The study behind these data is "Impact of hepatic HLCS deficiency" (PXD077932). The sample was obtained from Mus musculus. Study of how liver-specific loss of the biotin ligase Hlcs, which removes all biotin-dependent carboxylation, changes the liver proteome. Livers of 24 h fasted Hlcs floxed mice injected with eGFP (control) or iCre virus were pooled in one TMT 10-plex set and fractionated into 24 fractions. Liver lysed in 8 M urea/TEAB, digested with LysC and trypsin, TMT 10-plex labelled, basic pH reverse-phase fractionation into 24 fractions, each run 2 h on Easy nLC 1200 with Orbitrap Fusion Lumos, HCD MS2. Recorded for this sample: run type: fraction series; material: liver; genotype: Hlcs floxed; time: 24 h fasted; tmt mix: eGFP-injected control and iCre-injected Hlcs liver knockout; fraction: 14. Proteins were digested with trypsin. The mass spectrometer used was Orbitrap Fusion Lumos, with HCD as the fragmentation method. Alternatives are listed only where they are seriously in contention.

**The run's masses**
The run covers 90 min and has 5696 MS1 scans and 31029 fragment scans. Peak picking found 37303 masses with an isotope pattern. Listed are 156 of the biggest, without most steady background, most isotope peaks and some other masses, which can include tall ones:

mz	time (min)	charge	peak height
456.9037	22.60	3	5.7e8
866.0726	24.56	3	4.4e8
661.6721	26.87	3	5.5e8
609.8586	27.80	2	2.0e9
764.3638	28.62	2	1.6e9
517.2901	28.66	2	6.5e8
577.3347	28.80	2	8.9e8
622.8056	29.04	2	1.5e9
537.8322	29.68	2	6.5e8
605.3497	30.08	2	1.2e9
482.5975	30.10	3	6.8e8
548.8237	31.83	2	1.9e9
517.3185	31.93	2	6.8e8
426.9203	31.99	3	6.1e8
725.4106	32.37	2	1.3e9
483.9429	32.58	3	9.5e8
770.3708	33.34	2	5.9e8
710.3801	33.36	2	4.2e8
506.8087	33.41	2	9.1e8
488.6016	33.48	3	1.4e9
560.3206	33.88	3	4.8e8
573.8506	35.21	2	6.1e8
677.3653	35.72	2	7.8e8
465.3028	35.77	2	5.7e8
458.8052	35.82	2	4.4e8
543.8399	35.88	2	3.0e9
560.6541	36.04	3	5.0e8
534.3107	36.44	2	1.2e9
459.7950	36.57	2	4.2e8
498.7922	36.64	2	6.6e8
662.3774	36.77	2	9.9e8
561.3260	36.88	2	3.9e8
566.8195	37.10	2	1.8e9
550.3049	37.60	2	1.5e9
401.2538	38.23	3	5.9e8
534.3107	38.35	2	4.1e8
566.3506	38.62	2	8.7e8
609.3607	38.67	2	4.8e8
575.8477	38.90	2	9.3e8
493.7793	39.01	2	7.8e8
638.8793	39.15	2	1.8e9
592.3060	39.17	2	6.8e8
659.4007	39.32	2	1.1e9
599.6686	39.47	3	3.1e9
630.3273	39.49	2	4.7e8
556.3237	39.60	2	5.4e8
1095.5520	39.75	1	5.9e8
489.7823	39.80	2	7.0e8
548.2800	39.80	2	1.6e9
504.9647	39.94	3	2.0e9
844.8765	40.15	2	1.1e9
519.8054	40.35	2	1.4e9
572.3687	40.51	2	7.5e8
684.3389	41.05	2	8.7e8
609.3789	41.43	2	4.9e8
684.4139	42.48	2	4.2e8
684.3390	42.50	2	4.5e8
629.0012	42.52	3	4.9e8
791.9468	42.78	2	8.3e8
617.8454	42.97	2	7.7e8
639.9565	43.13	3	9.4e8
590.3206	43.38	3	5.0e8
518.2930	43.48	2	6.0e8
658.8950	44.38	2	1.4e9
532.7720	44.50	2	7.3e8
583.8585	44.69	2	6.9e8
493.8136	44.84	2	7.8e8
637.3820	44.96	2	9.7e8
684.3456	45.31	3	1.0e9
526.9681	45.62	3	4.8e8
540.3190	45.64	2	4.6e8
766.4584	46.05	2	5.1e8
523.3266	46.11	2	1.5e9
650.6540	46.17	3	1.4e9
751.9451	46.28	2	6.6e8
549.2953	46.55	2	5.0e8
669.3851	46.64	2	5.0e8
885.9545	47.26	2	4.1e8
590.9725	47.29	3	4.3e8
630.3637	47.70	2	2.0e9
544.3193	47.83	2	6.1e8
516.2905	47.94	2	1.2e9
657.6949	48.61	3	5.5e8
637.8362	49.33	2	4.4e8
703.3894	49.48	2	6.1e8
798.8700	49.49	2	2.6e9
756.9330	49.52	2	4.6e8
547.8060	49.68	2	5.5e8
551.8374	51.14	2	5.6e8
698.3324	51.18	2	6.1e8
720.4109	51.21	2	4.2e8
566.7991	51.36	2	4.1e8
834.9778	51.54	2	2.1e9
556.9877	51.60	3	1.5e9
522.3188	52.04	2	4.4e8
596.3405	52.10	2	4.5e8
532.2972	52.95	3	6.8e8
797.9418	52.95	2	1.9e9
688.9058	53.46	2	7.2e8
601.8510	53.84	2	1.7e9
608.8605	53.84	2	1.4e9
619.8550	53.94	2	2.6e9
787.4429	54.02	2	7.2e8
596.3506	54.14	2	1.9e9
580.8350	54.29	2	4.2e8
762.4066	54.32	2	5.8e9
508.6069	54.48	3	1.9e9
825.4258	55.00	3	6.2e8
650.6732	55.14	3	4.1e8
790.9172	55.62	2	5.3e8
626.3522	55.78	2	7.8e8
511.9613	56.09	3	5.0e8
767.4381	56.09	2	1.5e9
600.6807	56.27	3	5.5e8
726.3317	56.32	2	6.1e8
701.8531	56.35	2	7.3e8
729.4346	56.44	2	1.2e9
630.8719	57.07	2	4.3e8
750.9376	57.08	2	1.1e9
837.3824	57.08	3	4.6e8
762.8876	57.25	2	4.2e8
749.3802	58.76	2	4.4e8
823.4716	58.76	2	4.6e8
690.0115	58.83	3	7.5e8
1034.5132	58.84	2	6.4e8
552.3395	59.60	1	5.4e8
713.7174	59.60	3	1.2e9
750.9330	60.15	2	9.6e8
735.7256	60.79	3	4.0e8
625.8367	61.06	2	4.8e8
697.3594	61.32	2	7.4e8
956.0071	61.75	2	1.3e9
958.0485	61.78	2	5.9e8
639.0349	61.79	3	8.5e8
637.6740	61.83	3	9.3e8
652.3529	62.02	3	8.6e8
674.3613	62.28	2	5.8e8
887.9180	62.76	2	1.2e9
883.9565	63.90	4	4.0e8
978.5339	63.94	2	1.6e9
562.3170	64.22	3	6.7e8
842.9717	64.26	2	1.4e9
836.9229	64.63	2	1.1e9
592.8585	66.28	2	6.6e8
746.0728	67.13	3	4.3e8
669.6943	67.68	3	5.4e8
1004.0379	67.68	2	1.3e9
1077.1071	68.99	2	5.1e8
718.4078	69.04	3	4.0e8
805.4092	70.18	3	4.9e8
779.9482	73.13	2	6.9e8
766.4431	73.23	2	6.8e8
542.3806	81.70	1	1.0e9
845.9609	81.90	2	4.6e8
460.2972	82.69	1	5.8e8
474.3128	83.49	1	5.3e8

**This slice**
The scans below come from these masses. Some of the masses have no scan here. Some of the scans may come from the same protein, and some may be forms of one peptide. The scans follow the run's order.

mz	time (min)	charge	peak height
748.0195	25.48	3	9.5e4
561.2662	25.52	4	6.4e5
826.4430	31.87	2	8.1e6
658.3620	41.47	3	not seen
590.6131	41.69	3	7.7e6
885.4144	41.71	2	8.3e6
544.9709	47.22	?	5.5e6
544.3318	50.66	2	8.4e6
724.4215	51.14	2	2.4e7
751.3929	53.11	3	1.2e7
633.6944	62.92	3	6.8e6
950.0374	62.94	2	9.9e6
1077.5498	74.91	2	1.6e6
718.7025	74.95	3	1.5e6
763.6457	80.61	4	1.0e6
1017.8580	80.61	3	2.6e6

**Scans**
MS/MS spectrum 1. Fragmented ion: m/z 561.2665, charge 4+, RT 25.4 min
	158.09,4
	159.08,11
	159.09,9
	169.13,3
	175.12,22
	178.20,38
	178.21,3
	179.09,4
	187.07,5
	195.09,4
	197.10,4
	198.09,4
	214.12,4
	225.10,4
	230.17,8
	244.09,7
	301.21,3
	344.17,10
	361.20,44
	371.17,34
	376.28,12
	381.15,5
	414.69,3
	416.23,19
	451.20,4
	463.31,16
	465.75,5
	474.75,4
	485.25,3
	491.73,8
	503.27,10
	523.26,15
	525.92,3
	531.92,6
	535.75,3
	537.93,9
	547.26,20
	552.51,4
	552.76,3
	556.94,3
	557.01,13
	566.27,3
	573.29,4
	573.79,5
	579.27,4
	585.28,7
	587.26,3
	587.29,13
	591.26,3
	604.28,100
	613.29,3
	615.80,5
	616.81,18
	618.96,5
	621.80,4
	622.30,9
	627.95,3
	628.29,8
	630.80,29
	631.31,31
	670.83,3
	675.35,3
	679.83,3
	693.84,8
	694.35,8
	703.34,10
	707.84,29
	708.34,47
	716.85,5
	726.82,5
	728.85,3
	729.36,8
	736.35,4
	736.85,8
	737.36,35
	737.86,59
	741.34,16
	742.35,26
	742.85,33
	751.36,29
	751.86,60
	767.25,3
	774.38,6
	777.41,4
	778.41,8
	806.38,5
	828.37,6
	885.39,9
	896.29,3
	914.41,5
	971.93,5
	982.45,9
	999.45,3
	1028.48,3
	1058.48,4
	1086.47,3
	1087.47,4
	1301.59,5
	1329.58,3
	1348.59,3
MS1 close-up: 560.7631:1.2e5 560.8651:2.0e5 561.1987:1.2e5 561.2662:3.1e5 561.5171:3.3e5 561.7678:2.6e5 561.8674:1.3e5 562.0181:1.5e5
Fragment annotation:
175.12,y1 +R
361.20,y2 +W
547.26,y4 +GE
604.28,y5 +G
741.34,y6 +H
371.17,y6^2
828.37,y7 +S
414.69,y7^2
885.39,y8 +G
982.45,y9 +P
491.73,y9^2
301.21,b1 +[TMT6plex]-A
416.23,b2 +D
503.27,b3 +S
703.34,b5 +EA
774.38,b6 +A
465.75,b7^2 +R
523.26,b8^2 +N[Deamidated]
587.29,b9^2 +Q
630.80,b10^2 +S
707.84,b12^2 +PG
751.36,b13^2 +S
627.95,b17^3
158.09,y1-17
344.17,y2-17
587.26,y5-17
485.25,b3-18
1028.48,b8-17
621.80,b10-18^2
742.35,b13-18^2
675.35,a5
557.01,precursor-17^4
159.08,GE-28 internal
187.07,GE internal
195.09,HG internal
197.10,SH-28 internal
225.10,SH internal
244.09,N[Deamidated]Q internal
381.15,HGGE internal
159.09,immonium W
230.17,tag ion
631.31,b10^2 13C
708.34,b12^2 13C
742.85,b13-18^2 13C
Candidates:
1. [TMT6plex]-ADSEAARN[Deamidated]QSPGSHGGEWR (99%)
From: Starch-binding domain-containing protein 1 (Stbd1, Q8C7E7)

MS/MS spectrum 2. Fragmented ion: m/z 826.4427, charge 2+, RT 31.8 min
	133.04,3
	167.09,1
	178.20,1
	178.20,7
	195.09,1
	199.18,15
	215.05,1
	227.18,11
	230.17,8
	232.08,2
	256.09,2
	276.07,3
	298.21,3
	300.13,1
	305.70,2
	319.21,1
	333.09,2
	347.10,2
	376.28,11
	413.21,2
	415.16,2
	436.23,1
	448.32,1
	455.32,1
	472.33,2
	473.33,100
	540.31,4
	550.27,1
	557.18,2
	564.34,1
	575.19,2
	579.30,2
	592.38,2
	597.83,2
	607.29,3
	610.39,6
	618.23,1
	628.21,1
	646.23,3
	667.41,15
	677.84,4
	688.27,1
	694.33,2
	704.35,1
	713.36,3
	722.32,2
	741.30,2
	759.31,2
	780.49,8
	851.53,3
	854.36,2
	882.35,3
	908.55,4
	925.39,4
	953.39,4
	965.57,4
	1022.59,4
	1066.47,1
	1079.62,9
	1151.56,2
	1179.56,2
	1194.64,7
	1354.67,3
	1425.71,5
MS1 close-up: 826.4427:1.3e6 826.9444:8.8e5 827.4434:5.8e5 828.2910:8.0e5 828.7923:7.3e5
Fragment annotation: nothing assigned
Candidates: none found

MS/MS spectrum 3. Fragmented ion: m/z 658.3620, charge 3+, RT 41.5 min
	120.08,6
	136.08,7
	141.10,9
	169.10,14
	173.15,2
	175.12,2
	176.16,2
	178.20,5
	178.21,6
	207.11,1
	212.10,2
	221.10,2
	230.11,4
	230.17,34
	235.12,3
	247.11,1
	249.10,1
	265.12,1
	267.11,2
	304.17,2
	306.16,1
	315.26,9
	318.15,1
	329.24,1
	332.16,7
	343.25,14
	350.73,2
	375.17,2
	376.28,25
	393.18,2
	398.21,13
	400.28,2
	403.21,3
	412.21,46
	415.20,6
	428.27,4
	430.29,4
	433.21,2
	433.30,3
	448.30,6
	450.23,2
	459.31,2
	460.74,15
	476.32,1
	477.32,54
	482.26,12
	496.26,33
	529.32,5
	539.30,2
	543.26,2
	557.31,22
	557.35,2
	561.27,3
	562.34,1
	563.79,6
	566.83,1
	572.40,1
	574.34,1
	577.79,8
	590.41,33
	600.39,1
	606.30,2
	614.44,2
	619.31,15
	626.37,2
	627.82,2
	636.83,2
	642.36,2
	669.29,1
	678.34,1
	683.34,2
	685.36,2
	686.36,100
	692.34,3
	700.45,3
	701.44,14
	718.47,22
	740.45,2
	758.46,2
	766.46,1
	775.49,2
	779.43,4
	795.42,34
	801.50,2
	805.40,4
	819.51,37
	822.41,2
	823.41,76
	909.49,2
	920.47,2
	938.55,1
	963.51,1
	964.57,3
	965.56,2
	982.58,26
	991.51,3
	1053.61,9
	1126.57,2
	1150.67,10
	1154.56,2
Fragment annotation:
376.28,y1 +K[TMT6plex]
477.32,y2 +T
590.41,y3 +I
718.47,y4 +Q
819.51,y5 +T
982.58,y6 +Y
1053.61,y7 +A
1150.67,y8 +P
428.27,b2 +[TMT6plex]-PT
557.31,b3 +E
686.36,b4 +E
823.41,b5 +H
412.21,b5^2
920.47,b6 +P
460.74,b6^2
991.51,b7 +A
496.26,b7^2
1154.56,b8 +Y
577.79,b8^2
692.34,b10^2 +TQ
459.31,y2-18
572.40,y3-18
700.45,y4-18
701.44,y4-17
350.73,y4-18^2
801.50,y5-18
964.57,y6-18
965.56,y6-17
566.83,y8-18^2
539.30,b3-18
805.40,b5-18
403.21,b5-18^2
619.31,b9-18^2
683.34,b10-18^2
400.28,a2
529.32,a3
795.42,a5
963.51,a7
1126.57,a8
141.10,PA-28 internal
169.10,PA internal
212.10,TQ-18 internal
230.11,TQ internal
235.12,HP internal
247.11,YT-18 internal
249.10,EH-18 internal
265.12,YT internal
267.11,EH internal
306.16,HPA internal
332.16,PAY internal
375.17,YTQ-18 internal
393.18,YTQ internal
433.21,PAYT internal
561.27,PAYTQ internal
136.08,immonium Y
230.17,tag ion
Candidates:
1. [TMT6plex]-PTEEHPAYTQITK[TMT6plex] (99%)
From: Secretory carrier-associated membrane protein 1 (Scamp1, Q8K021)

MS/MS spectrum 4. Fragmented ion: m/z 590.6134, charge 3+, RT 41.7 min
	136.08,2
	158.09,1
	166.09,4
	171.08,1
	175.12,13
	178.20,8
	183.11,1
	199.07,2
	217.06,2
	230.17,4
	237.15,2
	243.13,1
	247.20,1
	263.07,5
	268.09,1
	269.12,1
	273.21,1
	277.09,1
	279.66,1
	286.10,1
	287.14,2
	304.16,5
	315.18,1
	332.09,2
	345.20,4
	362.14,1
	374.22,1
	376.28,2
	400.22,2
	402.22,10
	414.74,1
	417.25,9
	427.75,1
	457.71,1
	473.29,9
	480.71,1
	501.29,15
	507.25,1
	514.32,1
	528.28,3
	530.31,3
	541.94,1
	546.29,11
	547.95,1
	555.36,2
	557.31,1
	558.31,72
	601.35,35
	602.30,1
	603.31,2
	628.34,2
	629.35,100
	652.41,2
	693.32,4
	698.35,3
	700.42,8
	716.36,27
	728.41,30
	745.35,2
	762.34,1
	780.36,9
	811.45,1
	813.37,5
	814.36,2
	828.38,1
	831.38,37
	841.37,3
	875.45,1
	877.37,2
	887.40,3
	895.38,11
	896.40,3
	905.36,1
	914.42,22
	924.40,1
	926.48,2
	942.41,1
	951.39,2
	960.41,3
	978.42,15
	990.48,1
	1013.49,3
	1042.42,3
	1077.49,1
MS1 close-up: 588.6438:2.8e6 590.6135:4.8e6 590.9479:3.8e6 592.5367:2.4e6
Fragment annotation:
175.12,y1 +R
304.16,y2 +E
417.25,y3 +L
546.29,y4 +E
693.32,y5 +M[Oxidation]
780.36,y6 +S
895.38,y7 +D
1042.42,y8 +M[Oxidation]
345.20,b1 +[TMT6plex]-D
402.22,b2 +G
501.29,b3 +V
558.31,b4 +G
629.35,b5 +A
728.41,b6 +V
875.45,b7 +M[Oxidation]
990.48,b8 +D
158.09,y1-17
287.14,y2-17
400.22,y3-17
528.28,y4-18
716.36,y6-64
762.34,y6-18
831.38,y7-64
877.37,y7-18
978.42,y8-64
1077.49,y9-64
811.45,b7-64
926.48,b8-64
374.22,a2
473.29,a3
530.31,a4
601.35,a5
700.42,a6
243.13,EL internal
263.07,M[Oxidation]D internal
277.09,M[Oxidation]E internal
362.14,VM[Oxidation]D internal
230.17,tag ion
Candidates:
1. [TMT6plex]-DGVGAVM[Oxidation]DSM[Oxidation]ELER (99%)
From: Elongation factor G, mitochondrial (Gfm1, Q8K0D5)

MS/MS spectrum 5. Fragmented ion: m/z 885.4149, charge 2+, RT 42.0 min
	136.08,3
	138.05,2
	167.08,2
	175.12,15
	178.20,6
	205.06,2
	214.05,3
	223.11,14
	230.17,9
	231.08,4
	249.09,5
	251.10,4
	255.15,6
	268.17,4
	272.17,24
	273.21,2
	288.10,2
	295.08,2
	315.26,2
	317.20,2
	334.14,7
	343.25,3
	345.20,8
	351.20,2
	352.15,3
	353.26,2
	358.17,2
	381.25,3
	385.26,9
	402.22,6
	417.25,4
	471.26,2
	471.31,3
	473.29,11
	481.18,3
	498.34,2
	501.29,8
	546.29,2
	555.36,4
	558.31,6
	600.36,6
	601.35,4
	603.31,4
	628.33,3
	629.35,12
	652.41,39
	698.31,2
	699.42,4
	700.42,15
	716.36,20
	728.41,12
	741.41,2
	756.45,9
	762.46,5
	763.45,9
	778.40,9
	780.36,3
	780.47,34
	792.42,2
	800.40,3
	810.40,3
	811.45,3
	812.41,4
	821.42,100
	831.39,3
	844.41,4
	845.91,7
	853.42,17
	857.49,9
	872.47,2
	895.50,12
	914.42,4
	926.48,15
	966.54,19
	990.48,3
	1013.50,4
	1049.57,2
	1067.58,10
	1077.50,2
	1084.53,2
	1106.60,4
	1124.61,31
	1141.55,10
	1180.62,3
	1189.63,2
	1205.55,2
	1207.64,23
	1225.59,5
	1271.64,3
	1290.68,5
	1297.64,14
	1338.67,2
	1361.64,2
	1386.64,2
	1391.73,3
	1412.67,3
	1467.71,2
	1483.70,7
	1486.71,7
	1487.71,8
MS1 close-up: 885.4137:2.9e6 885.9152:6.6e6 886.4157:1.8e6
The same neutral mass as scan 4, in a different charge state and at about the same time. The peaks in common include that scan's b4, b5, b6, b8, y1, y3, y4 and y6.
Fragment annotation:
175.12,y1 +R
417.25,y3 +LE
546.29,y4 +E
780.36,y6 +SM[Oxidation]
345.20,b1 +[TMT6plex]-D
402.22,b2 +G
501.29,b3 +V
558.31,b4 +G
629.35,b5 +A
728.41,b6 +V
990.48,b8 +M[Oxidation]D
1077.50,b9 +S
716.36,y6-64
831.39,y7-64
1205.55,y11-64
1361.64,y13-64
811.45,b7-64
926.48,b8-64
317.20,a1
473.29,a3
601.35,a5
700.42,a6
853.42,precursor-64^2
230.17,tag ion
Candidates:
1. [TMT6plex]-DGVGAVM[Oxidation]DSM[Oxidation]ELER (90%)
From: Elongation factor G, mitochondrial (Gfm1, Q8K0D5)

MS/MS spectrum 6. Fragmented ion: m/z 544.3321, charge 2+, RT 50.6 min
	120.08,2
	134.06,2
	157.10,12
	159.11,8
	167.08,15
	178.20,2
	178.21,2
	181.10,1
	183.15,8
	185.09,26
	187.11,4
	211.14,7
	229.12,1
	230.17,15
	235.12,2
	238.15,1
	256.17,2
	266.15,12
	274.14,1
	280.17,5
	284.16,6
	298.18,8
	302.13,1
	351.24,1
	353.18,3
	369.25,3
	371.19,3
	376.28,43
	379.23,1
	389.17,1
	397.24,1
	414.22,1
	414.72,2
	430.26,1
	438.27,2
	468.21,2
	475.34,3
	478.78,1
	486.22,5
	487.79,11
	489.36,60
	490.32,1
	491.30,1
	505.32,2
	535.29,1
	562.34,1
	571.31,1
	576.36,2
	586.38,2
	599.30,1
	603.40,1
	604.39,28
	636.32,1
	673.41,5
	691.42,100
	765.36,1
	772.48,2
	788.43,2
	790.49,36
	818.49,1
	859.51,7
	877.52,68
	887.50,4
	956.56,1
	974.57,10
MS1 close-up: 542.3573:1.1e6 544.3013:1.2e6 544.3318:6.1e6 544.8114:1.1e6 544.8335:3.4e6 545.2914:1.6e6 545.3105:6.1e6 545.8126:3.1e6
Fragment annotation:
376.28,y1 +K[TMT6plex]
489.36,y2 +L
604.39,y3 +D
691.42,y4 +S
790.49,y5 +V
877.52,y6 +S
974.57,y7 +P
487.79,y7^2
211.14,b2 +IP
298.18,b3 +S
397.24,b4 +V
599.30,b6 +SD
586.38,y3-18
673.41,y4-18
772.48,y5-18
859.51,y6-18
430.26,y6-18^2
956.56,y7-18
478.78,y7-18^2
280.17,b3-18
379.23,b4-18
183.15,a2
369.25,a4
571.31,a6
157.10,PS-28 internal
159.11,SV-28 internal
167.08,PS-18 internal
185.09,PS internal
187.11,SV internal
229.12,DL internal
266.15,PSV-18 internal
274.14,SVS internal
284.16,PSV internal
302.13,VSD internal
371.19,PSVS internal
389.17,SVSD internal
486.22,PSVSD internal
230.17,tag ion
Candidates:
1. IPSVSDLK[TMT6plex] (99%)
From: Elongation factor G, mitochondrial (Gfm1, Q8K0D5)

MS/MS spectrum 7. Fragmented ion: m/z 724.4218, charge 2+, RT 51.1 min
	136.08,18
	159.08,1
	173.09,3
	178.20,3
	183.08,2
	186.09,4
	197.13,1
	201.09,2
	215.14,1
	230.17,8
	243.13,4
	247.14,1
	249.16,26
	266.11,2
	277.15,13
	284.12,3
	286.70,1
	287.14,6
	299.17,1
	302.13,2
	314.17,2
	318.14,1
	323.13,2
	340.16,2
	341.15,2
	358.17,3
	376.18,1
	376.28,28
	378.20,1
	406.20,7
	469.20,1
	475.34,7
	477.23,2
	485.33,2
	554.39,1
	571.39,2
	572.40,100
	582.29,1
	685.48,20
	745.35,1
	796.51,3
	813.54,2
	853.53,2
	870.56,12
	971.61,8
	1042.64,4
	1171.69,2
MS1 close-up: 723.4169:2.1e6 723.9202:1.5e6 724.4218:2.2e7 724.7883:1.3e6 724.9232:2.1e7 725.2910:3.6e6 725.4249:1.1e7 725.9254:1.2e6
Fragment annotation:
376.28,y1 +K[TMT6plex]
475.34,y2 +V
572.40,y3 +P
685.48,y4 +L
813.54,y5 +Q
870.56,y6 +G
971.61,y7 +T
1042.64,y8 +A
1171.69,y9 +E
277.15,b2 +YL
406.20,b3 +E
477.23,b4 +A
554.39,y3-18
796.51,y5-17
853.53,y6-17
745.35,b7-18
249.16,a2
378.20,a3
159.08,TG internal
173.09,AT internal
183.08,EA-18 internal
186.09,GQ internal
197.13,PV internal
201.09,EA internal
215.14,LE-28 internal
243.13,LE internal
284.12,EAT-18 internal
287.14,TGQ internal
299.17,GQL internal
302.13,EAT internal
314.17,LEA internal
358.17,ATGQ internal
136.08,immonium Y
230.17,tag ion
Candidates:
1. YLEATGQLPVK[TMT6plex] (99%)
From: Elongation factor G, mitochondrial (Gfm1, Q8K0D5)

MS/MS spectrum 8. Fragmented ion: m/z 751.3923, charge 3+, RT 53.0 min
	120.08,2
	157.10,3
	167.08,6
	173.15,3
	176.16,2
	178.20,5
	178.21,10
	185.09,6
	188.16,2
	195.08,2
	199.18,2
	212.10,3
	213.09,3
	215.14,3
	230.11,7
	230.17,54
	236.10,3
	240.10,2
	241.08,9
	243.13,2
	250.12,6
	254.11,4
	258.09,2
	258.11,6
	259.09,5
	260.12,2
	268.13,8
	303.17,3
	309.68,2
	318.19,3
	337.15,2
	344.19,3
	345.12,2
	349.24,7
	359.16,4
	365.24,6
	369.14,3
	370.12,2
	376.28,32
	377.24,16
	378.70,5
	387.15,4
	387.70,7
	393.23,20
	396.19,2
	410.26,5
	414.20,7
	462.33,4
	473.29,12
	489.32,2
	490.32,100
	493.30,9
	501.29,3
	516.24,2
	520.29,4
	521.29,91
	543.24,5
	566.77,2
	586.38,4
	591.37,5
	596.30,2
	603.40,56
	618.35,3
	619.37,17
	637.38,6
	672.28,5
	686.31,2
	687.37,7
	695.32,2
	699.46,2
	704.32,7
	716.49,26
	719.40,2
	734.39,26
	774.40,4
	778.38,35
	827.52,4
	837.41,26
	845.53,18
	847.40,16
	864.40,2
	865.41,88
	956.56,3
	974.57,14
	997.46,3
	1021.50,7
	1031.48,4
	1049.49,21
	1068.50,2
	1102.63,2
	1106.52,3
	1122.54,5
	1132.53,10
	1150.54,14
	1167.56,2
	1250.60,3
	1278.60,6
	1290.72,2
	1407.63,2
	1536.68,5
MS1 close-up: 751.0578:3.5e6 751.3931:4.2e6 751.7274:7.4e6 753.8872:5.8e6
Fragment annotation:
376.28,y1 +K[TMT6plex]
490.32,y2 +N
603.40,y3 +I
716.49,y4 +L
845.53,y5 +E
974.57,y6 +E
1102.63,y7 +Q
1290.72,y9 +ST
393.23,b1 +[TMT6plex]-Y
521.29,b2 +Q
618.35,b3 +P
778.38,b4 +C[Carbamidomethyl]
865.41,b5 +S
1049.49,b7 +PS
1150.54,b8 +T
1278.60,b9 +Q
1407.63,b10 +E
1536.68,b11 +E
473.29,y2-17
586.38,y3-17
699.46,y4-17
827.52,y5-18
956.56,y6-18
847.40,b5-18
1031.48,b7-18
1132.53,b8-18
365.24,a1
493.30,a2
837.41,a5
1021.50,a7
1122.54,a8
1250.60,a9
157.10,SP-28 internal
167.08,SP-18 internal
185.09,SP internal
212.10,TQ-18 internal
215.14,EL-28 internal
230.11,TQ internal
240.10,QE-18 internal
241.08,EE-18 internal
243.13,EL internal
258.09,PC[Carbamidomethyl] internal
258.11,QE internal
259.09,EE internal
345.12,PC[Carbamidomethyl]S internal
359.16,TQE internal
369.14,QEE-18 internal
387.15,QEE internal
414.20,PSTQ internal
543.24,PSTQE internal
672.28,PSTQEE internal
230.17,tag ion
Candidates:
1. [TMT6plex]-YQPC[Carbamidomethyl]SPSTQEELINK[TMT6plex] (99%)
From: Elongation factor G, mitochondrial (Gfm1, Q8K0D5)

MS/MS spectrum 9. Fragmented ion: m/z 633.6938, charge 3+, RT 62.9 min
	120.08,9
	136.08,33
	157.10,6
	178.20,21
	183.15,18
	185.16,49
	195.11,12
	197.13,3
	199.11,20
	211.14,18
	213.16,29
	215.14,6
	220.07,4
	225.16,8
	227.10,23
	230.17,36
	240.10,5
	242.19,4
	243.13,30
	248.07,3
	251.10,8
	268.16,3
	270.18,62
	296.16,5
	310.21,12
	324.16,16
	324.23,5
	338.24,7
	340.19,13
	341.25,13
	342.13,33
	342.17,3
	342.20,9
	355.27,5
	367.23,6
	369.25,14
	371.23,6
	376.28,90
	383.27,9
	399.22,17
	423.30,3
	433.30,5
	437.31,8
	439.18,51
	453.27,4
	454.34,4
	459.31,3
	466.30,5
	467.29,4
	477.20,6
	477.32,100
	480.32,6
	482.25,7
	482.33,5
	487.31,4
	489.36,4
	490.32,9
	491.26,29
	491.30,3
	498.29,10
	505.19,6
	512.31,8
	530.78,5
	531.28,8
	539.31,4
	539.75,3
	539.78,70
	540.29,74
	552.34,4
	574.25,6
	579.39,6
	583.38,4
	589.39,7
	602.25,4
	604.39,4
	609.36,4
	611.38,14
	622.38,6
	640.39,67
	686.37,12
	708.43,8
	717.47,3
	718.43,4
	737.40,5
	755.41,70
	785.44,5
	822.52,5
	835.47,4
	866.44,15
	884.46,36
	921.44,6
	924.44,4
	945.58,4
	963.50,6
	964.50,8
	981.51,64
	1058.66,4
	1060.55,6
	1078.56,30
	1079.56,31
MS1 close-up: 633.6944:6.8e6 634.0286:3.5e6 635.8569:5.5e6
Fragment annotation:
376.28,y1 +K[TMT6plex]
477.32,y2 +T
640.39,y3 +Y
755.41,y4 +D
884.46,y5 +E
981.51,y6 +P
491.26,y6^2
1078.56,y7 +P
539.78,y7^2
213.16,b2 +VI
270.18,b3 +G
369.25,b4 +V
482.33,b5 +L
611.38,b6 +E
708.43,b7 +P
459.31,y2-18
622.38,y3-18
737.40,y4-18
866.44,y5-18
963.50,y6-18
482.25,y6-18^2
1060.55,y7-18
530.78,y7-18^2
185.16,a2
242.19,a3
341.25,a4
454.34,a5
583.38,a6
157.10,GV internal
183.15,PL-28 internal
195.11,PP internal
199.11,EP-28 internal
211.14,PL internal
215.14,LE-28 internal
227.10,EP internal
243.13,LE internal
324.16,PPE internal
340.19,LEP internal
342.13,PED internal
342.20,VLE internal
383.27,IGVL internal
399.22,GVLE internal
439.18,PPED internal
453.27,LEPL internal
505.19,PEDY internal
602.25,PPEDY internal
136.08,immonium Y
230.17,tag ion
540.29,y7^2 13C
1079.56,y7 13C
Candidates:
1. VIGVLEPLPPEDYTK[TMT6plex] (99%)
From: Elongation factor G, mitochondrial (Gfm1, Q8K0D5)

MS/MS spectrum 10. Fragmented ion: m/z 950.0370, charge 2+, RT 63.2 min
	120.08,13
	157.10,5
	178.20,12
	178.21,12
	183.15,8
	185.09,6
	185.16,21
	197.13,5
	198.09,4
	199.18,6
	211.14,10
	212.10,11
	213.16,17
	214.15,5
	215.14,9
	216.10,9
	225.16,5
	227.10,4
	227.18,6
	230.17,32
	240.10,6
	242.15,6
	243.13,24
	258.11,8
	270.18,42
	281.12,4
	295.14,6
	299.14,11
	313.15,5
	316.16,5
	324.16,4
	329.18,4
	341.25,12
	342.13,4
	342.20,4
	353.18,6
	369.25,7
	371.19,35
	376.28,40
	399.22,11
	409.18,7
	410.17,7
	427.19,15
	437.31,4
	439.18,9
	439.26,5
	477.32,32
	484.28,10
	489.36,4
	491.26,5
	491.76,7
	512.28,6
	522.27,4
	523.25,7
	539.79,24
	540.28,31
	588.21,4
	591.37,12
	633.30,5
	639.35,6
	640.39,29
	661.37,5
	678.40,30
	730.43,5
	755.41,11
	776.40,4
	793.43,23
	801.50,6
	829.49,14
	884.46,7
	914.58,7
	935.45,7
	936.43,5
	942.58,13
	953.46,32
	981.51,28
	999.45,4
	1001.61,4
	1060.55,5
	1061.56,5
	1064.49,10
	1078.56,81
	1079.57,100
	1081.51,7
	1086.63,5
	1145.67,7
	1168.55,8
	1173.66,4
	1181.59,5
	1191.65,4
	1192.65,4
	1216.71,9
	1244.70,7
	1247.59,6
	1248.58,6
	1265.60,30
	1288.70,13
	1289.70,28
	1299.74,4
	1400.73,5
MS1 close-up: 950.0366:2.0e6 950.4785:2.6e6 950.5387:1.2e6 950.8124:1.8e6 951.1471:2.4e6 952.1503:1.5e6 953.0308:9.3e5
The same neutral mass as scan 9, at another charge and at about the same time. Shared peaks include scan 9's y1, y2, y3, y4, y5, y6, y7 and y7^2.
Fragment annotation:
376.28,y1 +K[TMT6plex]
477.32,y2 +T
640.39,y3 +Y
755.41,y4 +D
884.46,y5 +E
981.51,y6 +P
1078.56,y7 +P
539.79,y7^2
1191.65,y8 +L
1288.70,y9 +P
213.16,b2 +VI
270.18,b3 +G
369.25,b4 +V
1060.55,y7-18
185.16,a2
341.25,a4
324.16,PPE internal
342.13,PED internal
342.20,VLE internal
399.22,GVLE internal
439.18,PPED internal
439.26,VLEP internal
230.17,tag ion
540.28,y7^2 13C
1061.56,y7-18 13C
1079.57,y7 13C
1192.65,y8 13C
Candidates:
1. VIGVLEPLPPEDYTK[TMT6plex] (99%)
From: Elongation factor G, mitochondrial (Gfm1, Q8K0D5)

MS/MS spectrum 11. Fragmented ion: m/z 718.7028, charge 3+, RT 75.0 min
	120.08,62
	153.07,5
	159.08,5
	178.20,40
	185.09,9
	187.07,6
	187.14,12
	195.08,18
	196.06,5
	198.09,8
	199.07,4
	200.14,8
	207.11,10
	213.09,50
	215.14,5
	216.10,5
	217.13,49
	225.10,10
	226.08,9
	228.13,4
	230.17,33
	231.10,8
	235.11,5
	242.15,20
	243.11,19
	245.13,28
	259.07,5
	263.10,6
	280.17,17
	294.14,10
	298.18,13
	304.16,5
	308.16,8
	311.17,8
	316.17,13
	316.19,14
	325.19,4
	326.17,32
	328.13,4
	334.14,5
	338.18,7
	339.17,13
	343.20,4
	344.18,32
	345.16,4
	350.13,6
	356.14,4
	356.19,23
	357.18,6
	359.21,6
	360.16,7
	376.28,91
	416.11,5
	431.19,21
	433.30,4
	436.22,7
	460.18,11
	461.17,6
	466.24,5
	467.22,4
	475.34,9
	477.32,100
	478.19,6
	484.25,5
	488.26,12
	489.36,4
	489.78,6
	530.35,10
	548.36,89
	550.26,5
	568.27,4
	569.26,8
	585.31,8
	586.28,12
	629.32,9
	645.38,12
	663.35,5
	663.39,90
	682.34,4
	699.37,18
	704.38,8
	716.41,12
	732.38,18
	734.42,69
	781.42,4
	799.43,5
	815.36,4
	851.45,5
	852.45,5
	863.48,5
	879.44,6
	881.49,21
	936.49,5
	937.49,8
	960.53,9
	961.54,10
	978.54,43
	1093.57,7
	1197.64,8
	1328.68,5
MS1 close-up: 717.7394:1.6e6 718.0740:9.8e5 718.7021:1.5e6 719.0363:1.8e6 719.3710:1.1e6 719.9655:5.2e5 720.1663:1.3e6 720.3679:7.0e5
Fragment annotation:
376.28,y1 +K[TMT6plex]
477.32,y2 +T
548.36,y3 +A
663.39,y4 +D
734.42,y5 +A
881.49,y6 +F
978.54,y7 +P
489.78,y7^2
1093.57,y8 +D
231.10,b2 +[Acetyl]-ST
344.18,b3 +I
586.28,b5 +QN
699.37,b6 +L
530.35,y3-18
645.38,y4-18
716.41,y5-18
863.48,y6-18
960.53,y7-18
213.09,b2-18
326.17,b3-18
568.27,b5-18
569.26,b5-17
682.34,b6-17
316.19,a3
159.08,AD-28 internal
187.07,AD internal
187.14,TI-28 internal
198.09,QS-18 internal
200.14,NL-28 internal
207.11,SF-28 internal
215.14,TI internal
216.10,QS internal
217.13,PF-28 internal
228.13,NL internal
235.11,SF internal
242.15,IQ internal
243.11,QN internal
245.13,PF internal
263.10,FD internal
316.17,PFA internal
325.19,TIQ-18 internal
334.14,FAD internal
343.20,TIQ internal
350.13,SFD internal
356.19,IQN internal
360.16,FDP internal
431.19,DPFA internal
478.19,QSFD internal
484.25,QNLQ internal
120.08,immonium F
230.17,tag ion
961.54,y7-18 13C
Candidates:
1. [Acetyl]-STIQNLQSFDPFADATK[TMT6plex] (99%)
From: Eukaryotic translation initiation factor 1b (Eif1b, Q9CXU9)

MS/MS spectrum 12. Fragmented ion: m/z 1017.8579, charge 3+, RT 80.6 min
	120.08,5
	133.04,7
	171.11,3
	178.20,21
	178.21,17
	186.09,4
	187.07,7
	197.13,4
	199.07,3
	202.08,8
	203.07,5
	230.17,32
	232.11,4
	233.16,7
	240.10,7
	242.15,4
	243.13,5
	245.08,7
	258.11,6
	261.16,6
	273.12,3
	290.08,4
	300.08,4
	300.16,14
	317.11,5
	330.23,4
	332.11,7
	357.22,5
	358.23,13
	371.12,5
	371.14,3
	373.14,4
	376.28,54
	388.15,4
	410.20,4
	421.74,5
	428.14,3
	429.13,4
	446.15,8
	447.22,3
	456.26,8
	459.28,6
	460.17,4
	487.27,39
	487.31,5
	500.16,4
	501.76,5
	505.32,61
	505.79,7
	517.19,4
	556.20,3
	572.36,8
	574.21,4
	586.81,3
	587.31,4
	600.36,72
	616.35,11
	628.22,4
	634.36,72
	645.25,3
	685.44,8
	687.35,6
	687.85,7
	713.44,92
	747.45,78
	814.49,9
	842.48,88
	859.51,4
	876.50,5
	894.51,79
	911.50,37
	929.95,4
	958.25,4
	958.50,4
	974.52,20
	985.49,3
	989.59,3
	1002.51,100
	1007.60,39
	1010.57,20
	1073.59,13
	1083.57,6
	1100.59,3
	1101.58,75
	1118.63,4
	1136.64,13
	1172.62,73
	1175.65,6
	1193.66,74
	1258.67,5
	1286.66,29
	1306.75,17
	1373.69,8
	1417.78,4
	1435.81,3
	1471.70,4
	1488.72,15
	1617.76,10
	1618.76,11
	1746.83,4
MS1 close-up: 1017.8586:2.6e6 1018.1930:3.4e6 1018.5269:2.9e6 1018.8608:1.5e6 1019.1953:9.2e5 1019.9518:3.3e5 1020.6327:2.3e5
Fragment annotation:
376.28,y1 +K[TMT6plex]
505.32,y2 +E
634.36,y3 +E
747.45,y4 +L
894.51,y5 +F
1007.60,y6 +L
1136.64,y7 +E
1193.66,y8 +G
1306.75,y9 +L
358.23,b1 +[TMT6plex]-Q
487.27,b2 +E
600.36,b3 +L
713.44,b4 +I
842.48,b5 +E
1002.51,b6 +C[Carbamidomethyl]
1101.58,b7 +V
1172.62,b8 +A
1286.66,b9 +N
1373.69,b10 +S
1488.72,b11 +D
1617.76,b12 +E
487.31,y2-18
616.35,y3-18
876.50,y5-18
989.59,y6-18
1118.63,y7-18
1175.65,y8-18
1417.78,y10-17
985.49,b6-17
1083.57,b7-18
1471.70,b11-17
330.23,a1
459.28,a2
572.36,a3
685.44,a4
814.49,a5
974.52,a6
1073.59,a7
1258.67,a9
171.11,VA internal
186.09,AN internal
187.07,GE internal
202.08,NS internal
203.07,SD internal
233.16,LF-28 internal
240.10,EQ-18 internal
242.15,QL internal
243.13,EL internal
245.08,DE internal
258.11,EQ internal
261.16,LF internal
273.12,ANS internal
290.08,EC[Carbamidomethyl] internal
300.16,LGE internal
317.11,NSD internal
332.11,SDE internal
373.14,DEQ internal
388.15,ANSD internal
446.15,NSDE internal
447.22,GELF internal
460.17,SDEQ internal
120.08,immonium F
133.04,immonium C(cam)
230.17,tag ion
1618.76,b12 13C
Candidates:
1. [TMT6plex]-QELIEC[Carbamidomethyl]VANSDEQLGELFLEEK[TMT6plex] (99%)
From: Elongation factor G, mitochondrial (Gfm1, Q8K0D5)

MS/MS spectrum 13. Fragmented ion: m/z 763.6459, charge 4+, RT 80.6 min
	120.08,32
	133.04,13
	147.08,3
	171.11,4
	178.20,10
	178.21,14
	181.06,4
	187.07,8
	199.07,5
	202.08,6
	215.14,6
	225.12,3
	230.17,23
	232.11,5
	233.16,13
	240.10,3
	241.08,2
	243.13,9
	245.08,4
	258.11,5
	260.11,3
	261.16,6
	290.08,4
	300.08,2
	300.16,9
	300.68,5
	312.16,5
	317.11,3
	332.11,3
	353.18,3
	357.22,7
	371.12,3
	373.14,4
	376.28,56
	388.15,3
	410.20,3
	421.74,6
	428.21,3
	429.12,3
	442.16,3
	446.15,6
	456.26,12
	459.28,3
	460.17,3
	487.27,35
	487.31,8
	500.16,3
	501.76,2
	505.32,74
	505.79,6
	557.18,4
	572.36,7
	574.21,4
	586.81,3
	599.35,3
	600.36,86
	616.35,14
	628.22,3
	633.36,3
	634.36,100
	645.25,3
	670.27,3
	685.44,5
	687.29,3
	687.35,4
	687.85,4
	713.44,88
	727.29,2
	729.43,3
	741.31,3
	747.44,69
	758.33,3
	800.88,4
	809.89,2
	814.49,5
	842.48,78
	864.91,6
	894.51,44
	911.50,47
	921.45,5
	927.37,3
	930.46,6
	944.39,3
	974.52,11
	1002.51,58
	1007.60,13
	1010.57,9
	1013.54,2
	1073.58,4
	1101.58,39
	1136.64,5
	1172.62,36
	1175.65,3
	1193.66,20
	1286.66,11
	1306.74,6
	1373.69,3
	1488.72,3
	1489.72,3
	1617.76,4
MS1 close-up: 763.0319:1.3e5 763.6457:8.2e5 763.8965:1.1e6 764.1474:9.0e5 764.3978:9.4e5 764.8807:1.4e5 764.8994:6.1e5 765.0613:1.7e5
Same neutral mass as scan 12, in a different charge state and at about the same time. Shared peaks include scan 12's y2, y3, y4, y5, y6, y7, y8 and y9.
Fragment annotation:
376.28,y1 +K[TMT6plex]
505.32,y2 +E
634.36,y3 +E
747.44,y4 +L
894.51,y5 +F
1007.60,y6 +L
1136.64,y7 +E
1193.66,y8 +G
1306.74,y9 +L
487.27,b2 +[TMT6plex]-QE
600.36,b3 +L
713.44,b4 +I
842.48,b5 +E
1002.51,b6 +C[Carbamidomethyl]
1101.58,b7 +V
1172.62,b8 +A
1286.66,b9 +N
1373.69,b10 +S
1488.72,b11 +D
1617.76,b12 +E
487.31,y2-18
616.35,y3-18
729.43,y4-18
1175.65,y8-18
459.28,a2
572.36,a3
685.44,a4
814.49,a5
974.52,a6
1073.58,a7
171.11,VA internal
187.07,GE internal
202.08,NS internal
215.14,EL-28 internal
225.12,EL-18 internal
232.11,C[Carbamidomethyl]V-28 internal
233.16,LF-28 internal
240.10,EQ-18 internal
243.13,EL internal
245.08,DE internal
258.11,EQ internal
260.11,C[Carbamidomethyl]V internal
261.16,LF internal
290.08,EC[Carbamidomethyl] internal
300.16,LGE internal
317.11,NSD internal
332.11,SDE internal
373.14,DEQ internal
388.15,ANSD internal
428.21,EQLG internal
446.15,NSDE internal
460.17,SDEQ internal
120.08,immonium F
133.04,immonium C(cam)
230.17,tag ion
1489.72,b11 13C
Candidates:
1. [TMT6plex]-QELIEC[Carbamidomethyl]VANSDEQLGELFLEEK[TMT6plex] (99%)
From: Elongation factor G, mitochondrial (Gfm1, Q8K0D5)

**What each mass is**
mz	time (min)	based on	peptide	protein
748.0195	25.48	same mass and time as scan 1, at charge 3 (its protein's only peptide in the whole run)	[TMT6plex]-ADSEAARN[Deamidated]QSPGSHGGEWR	Stbd1 (rests on one peptide)
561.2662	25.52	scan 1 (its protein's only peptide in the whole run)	[TMT6plex]-ADSEAARN[Deamidated]QSPGSHGGEWR	Stbd1 (rests on one peptide)
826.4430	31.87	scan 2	unlabelled	-
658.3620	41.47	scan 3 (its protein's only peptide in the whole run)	[TMT6plex]-PTEEHPAYTQITK[TMT6plex]	Scamp1 (rests on one peptide)
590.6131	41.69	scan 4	[TMT6plex]-DGVGAVM[Oxidation]DSM[Oxidation]ELER	Gfm1
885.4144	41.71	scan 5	[TMT6plex]-DGVGAVM[Oxidation]DSM[Oxidation]ELER	Gfm1
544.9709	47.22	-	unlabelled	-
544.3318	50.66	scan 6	IPSVSDLK[TMT6plex]	Gfm1
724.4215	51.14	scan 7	YLEATGQLPVK[TMT6plex]	Gfm1
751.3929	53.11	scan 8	[TMT6plex]-YQPC[Carbamidomethyl]SPSTQEELINK[TMT6plex]	Gfm1
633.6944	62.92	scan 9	VIGVLEPLPPEDYTK[TMT6plex]	Gfm1
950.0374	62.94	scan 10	VIGVLEPLPPEDYTK[TMT6plex]	Gfm1
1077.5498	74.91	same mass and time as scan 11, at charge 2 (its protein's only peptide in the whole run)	[Acetyl]-STIQNLQSFDPFADATK[TMT6plex]	Eif1b (rests on one peptide)
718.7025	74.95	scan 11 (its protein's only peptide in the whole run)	[Acetyl]-STIQNLQSFDPFADATK[TMT6plex]	Eif1b (rests on one peptide)
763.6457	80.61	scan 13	[TMT6plex]-QELIEC[Carbamidomethyl]VANSDEQLGELFLEEK[TMT6plex]	Gfm1
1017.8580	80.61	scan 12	[TMT6plex]-QELIEC[Carbamidomethyl]VANSDEQLGELFLEEK[TMT6plex]	Gfm1

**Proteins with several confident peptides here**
- Scans 4, 5, 6, 7, 8, 9, 10, 12 and 13: 6 peptides of Elongation factor G, mitochondrial (Gfm1, Q8K0D5). These scans cover residues 84-97, 252-281, 552-566 and 720-745 of its 751 residues.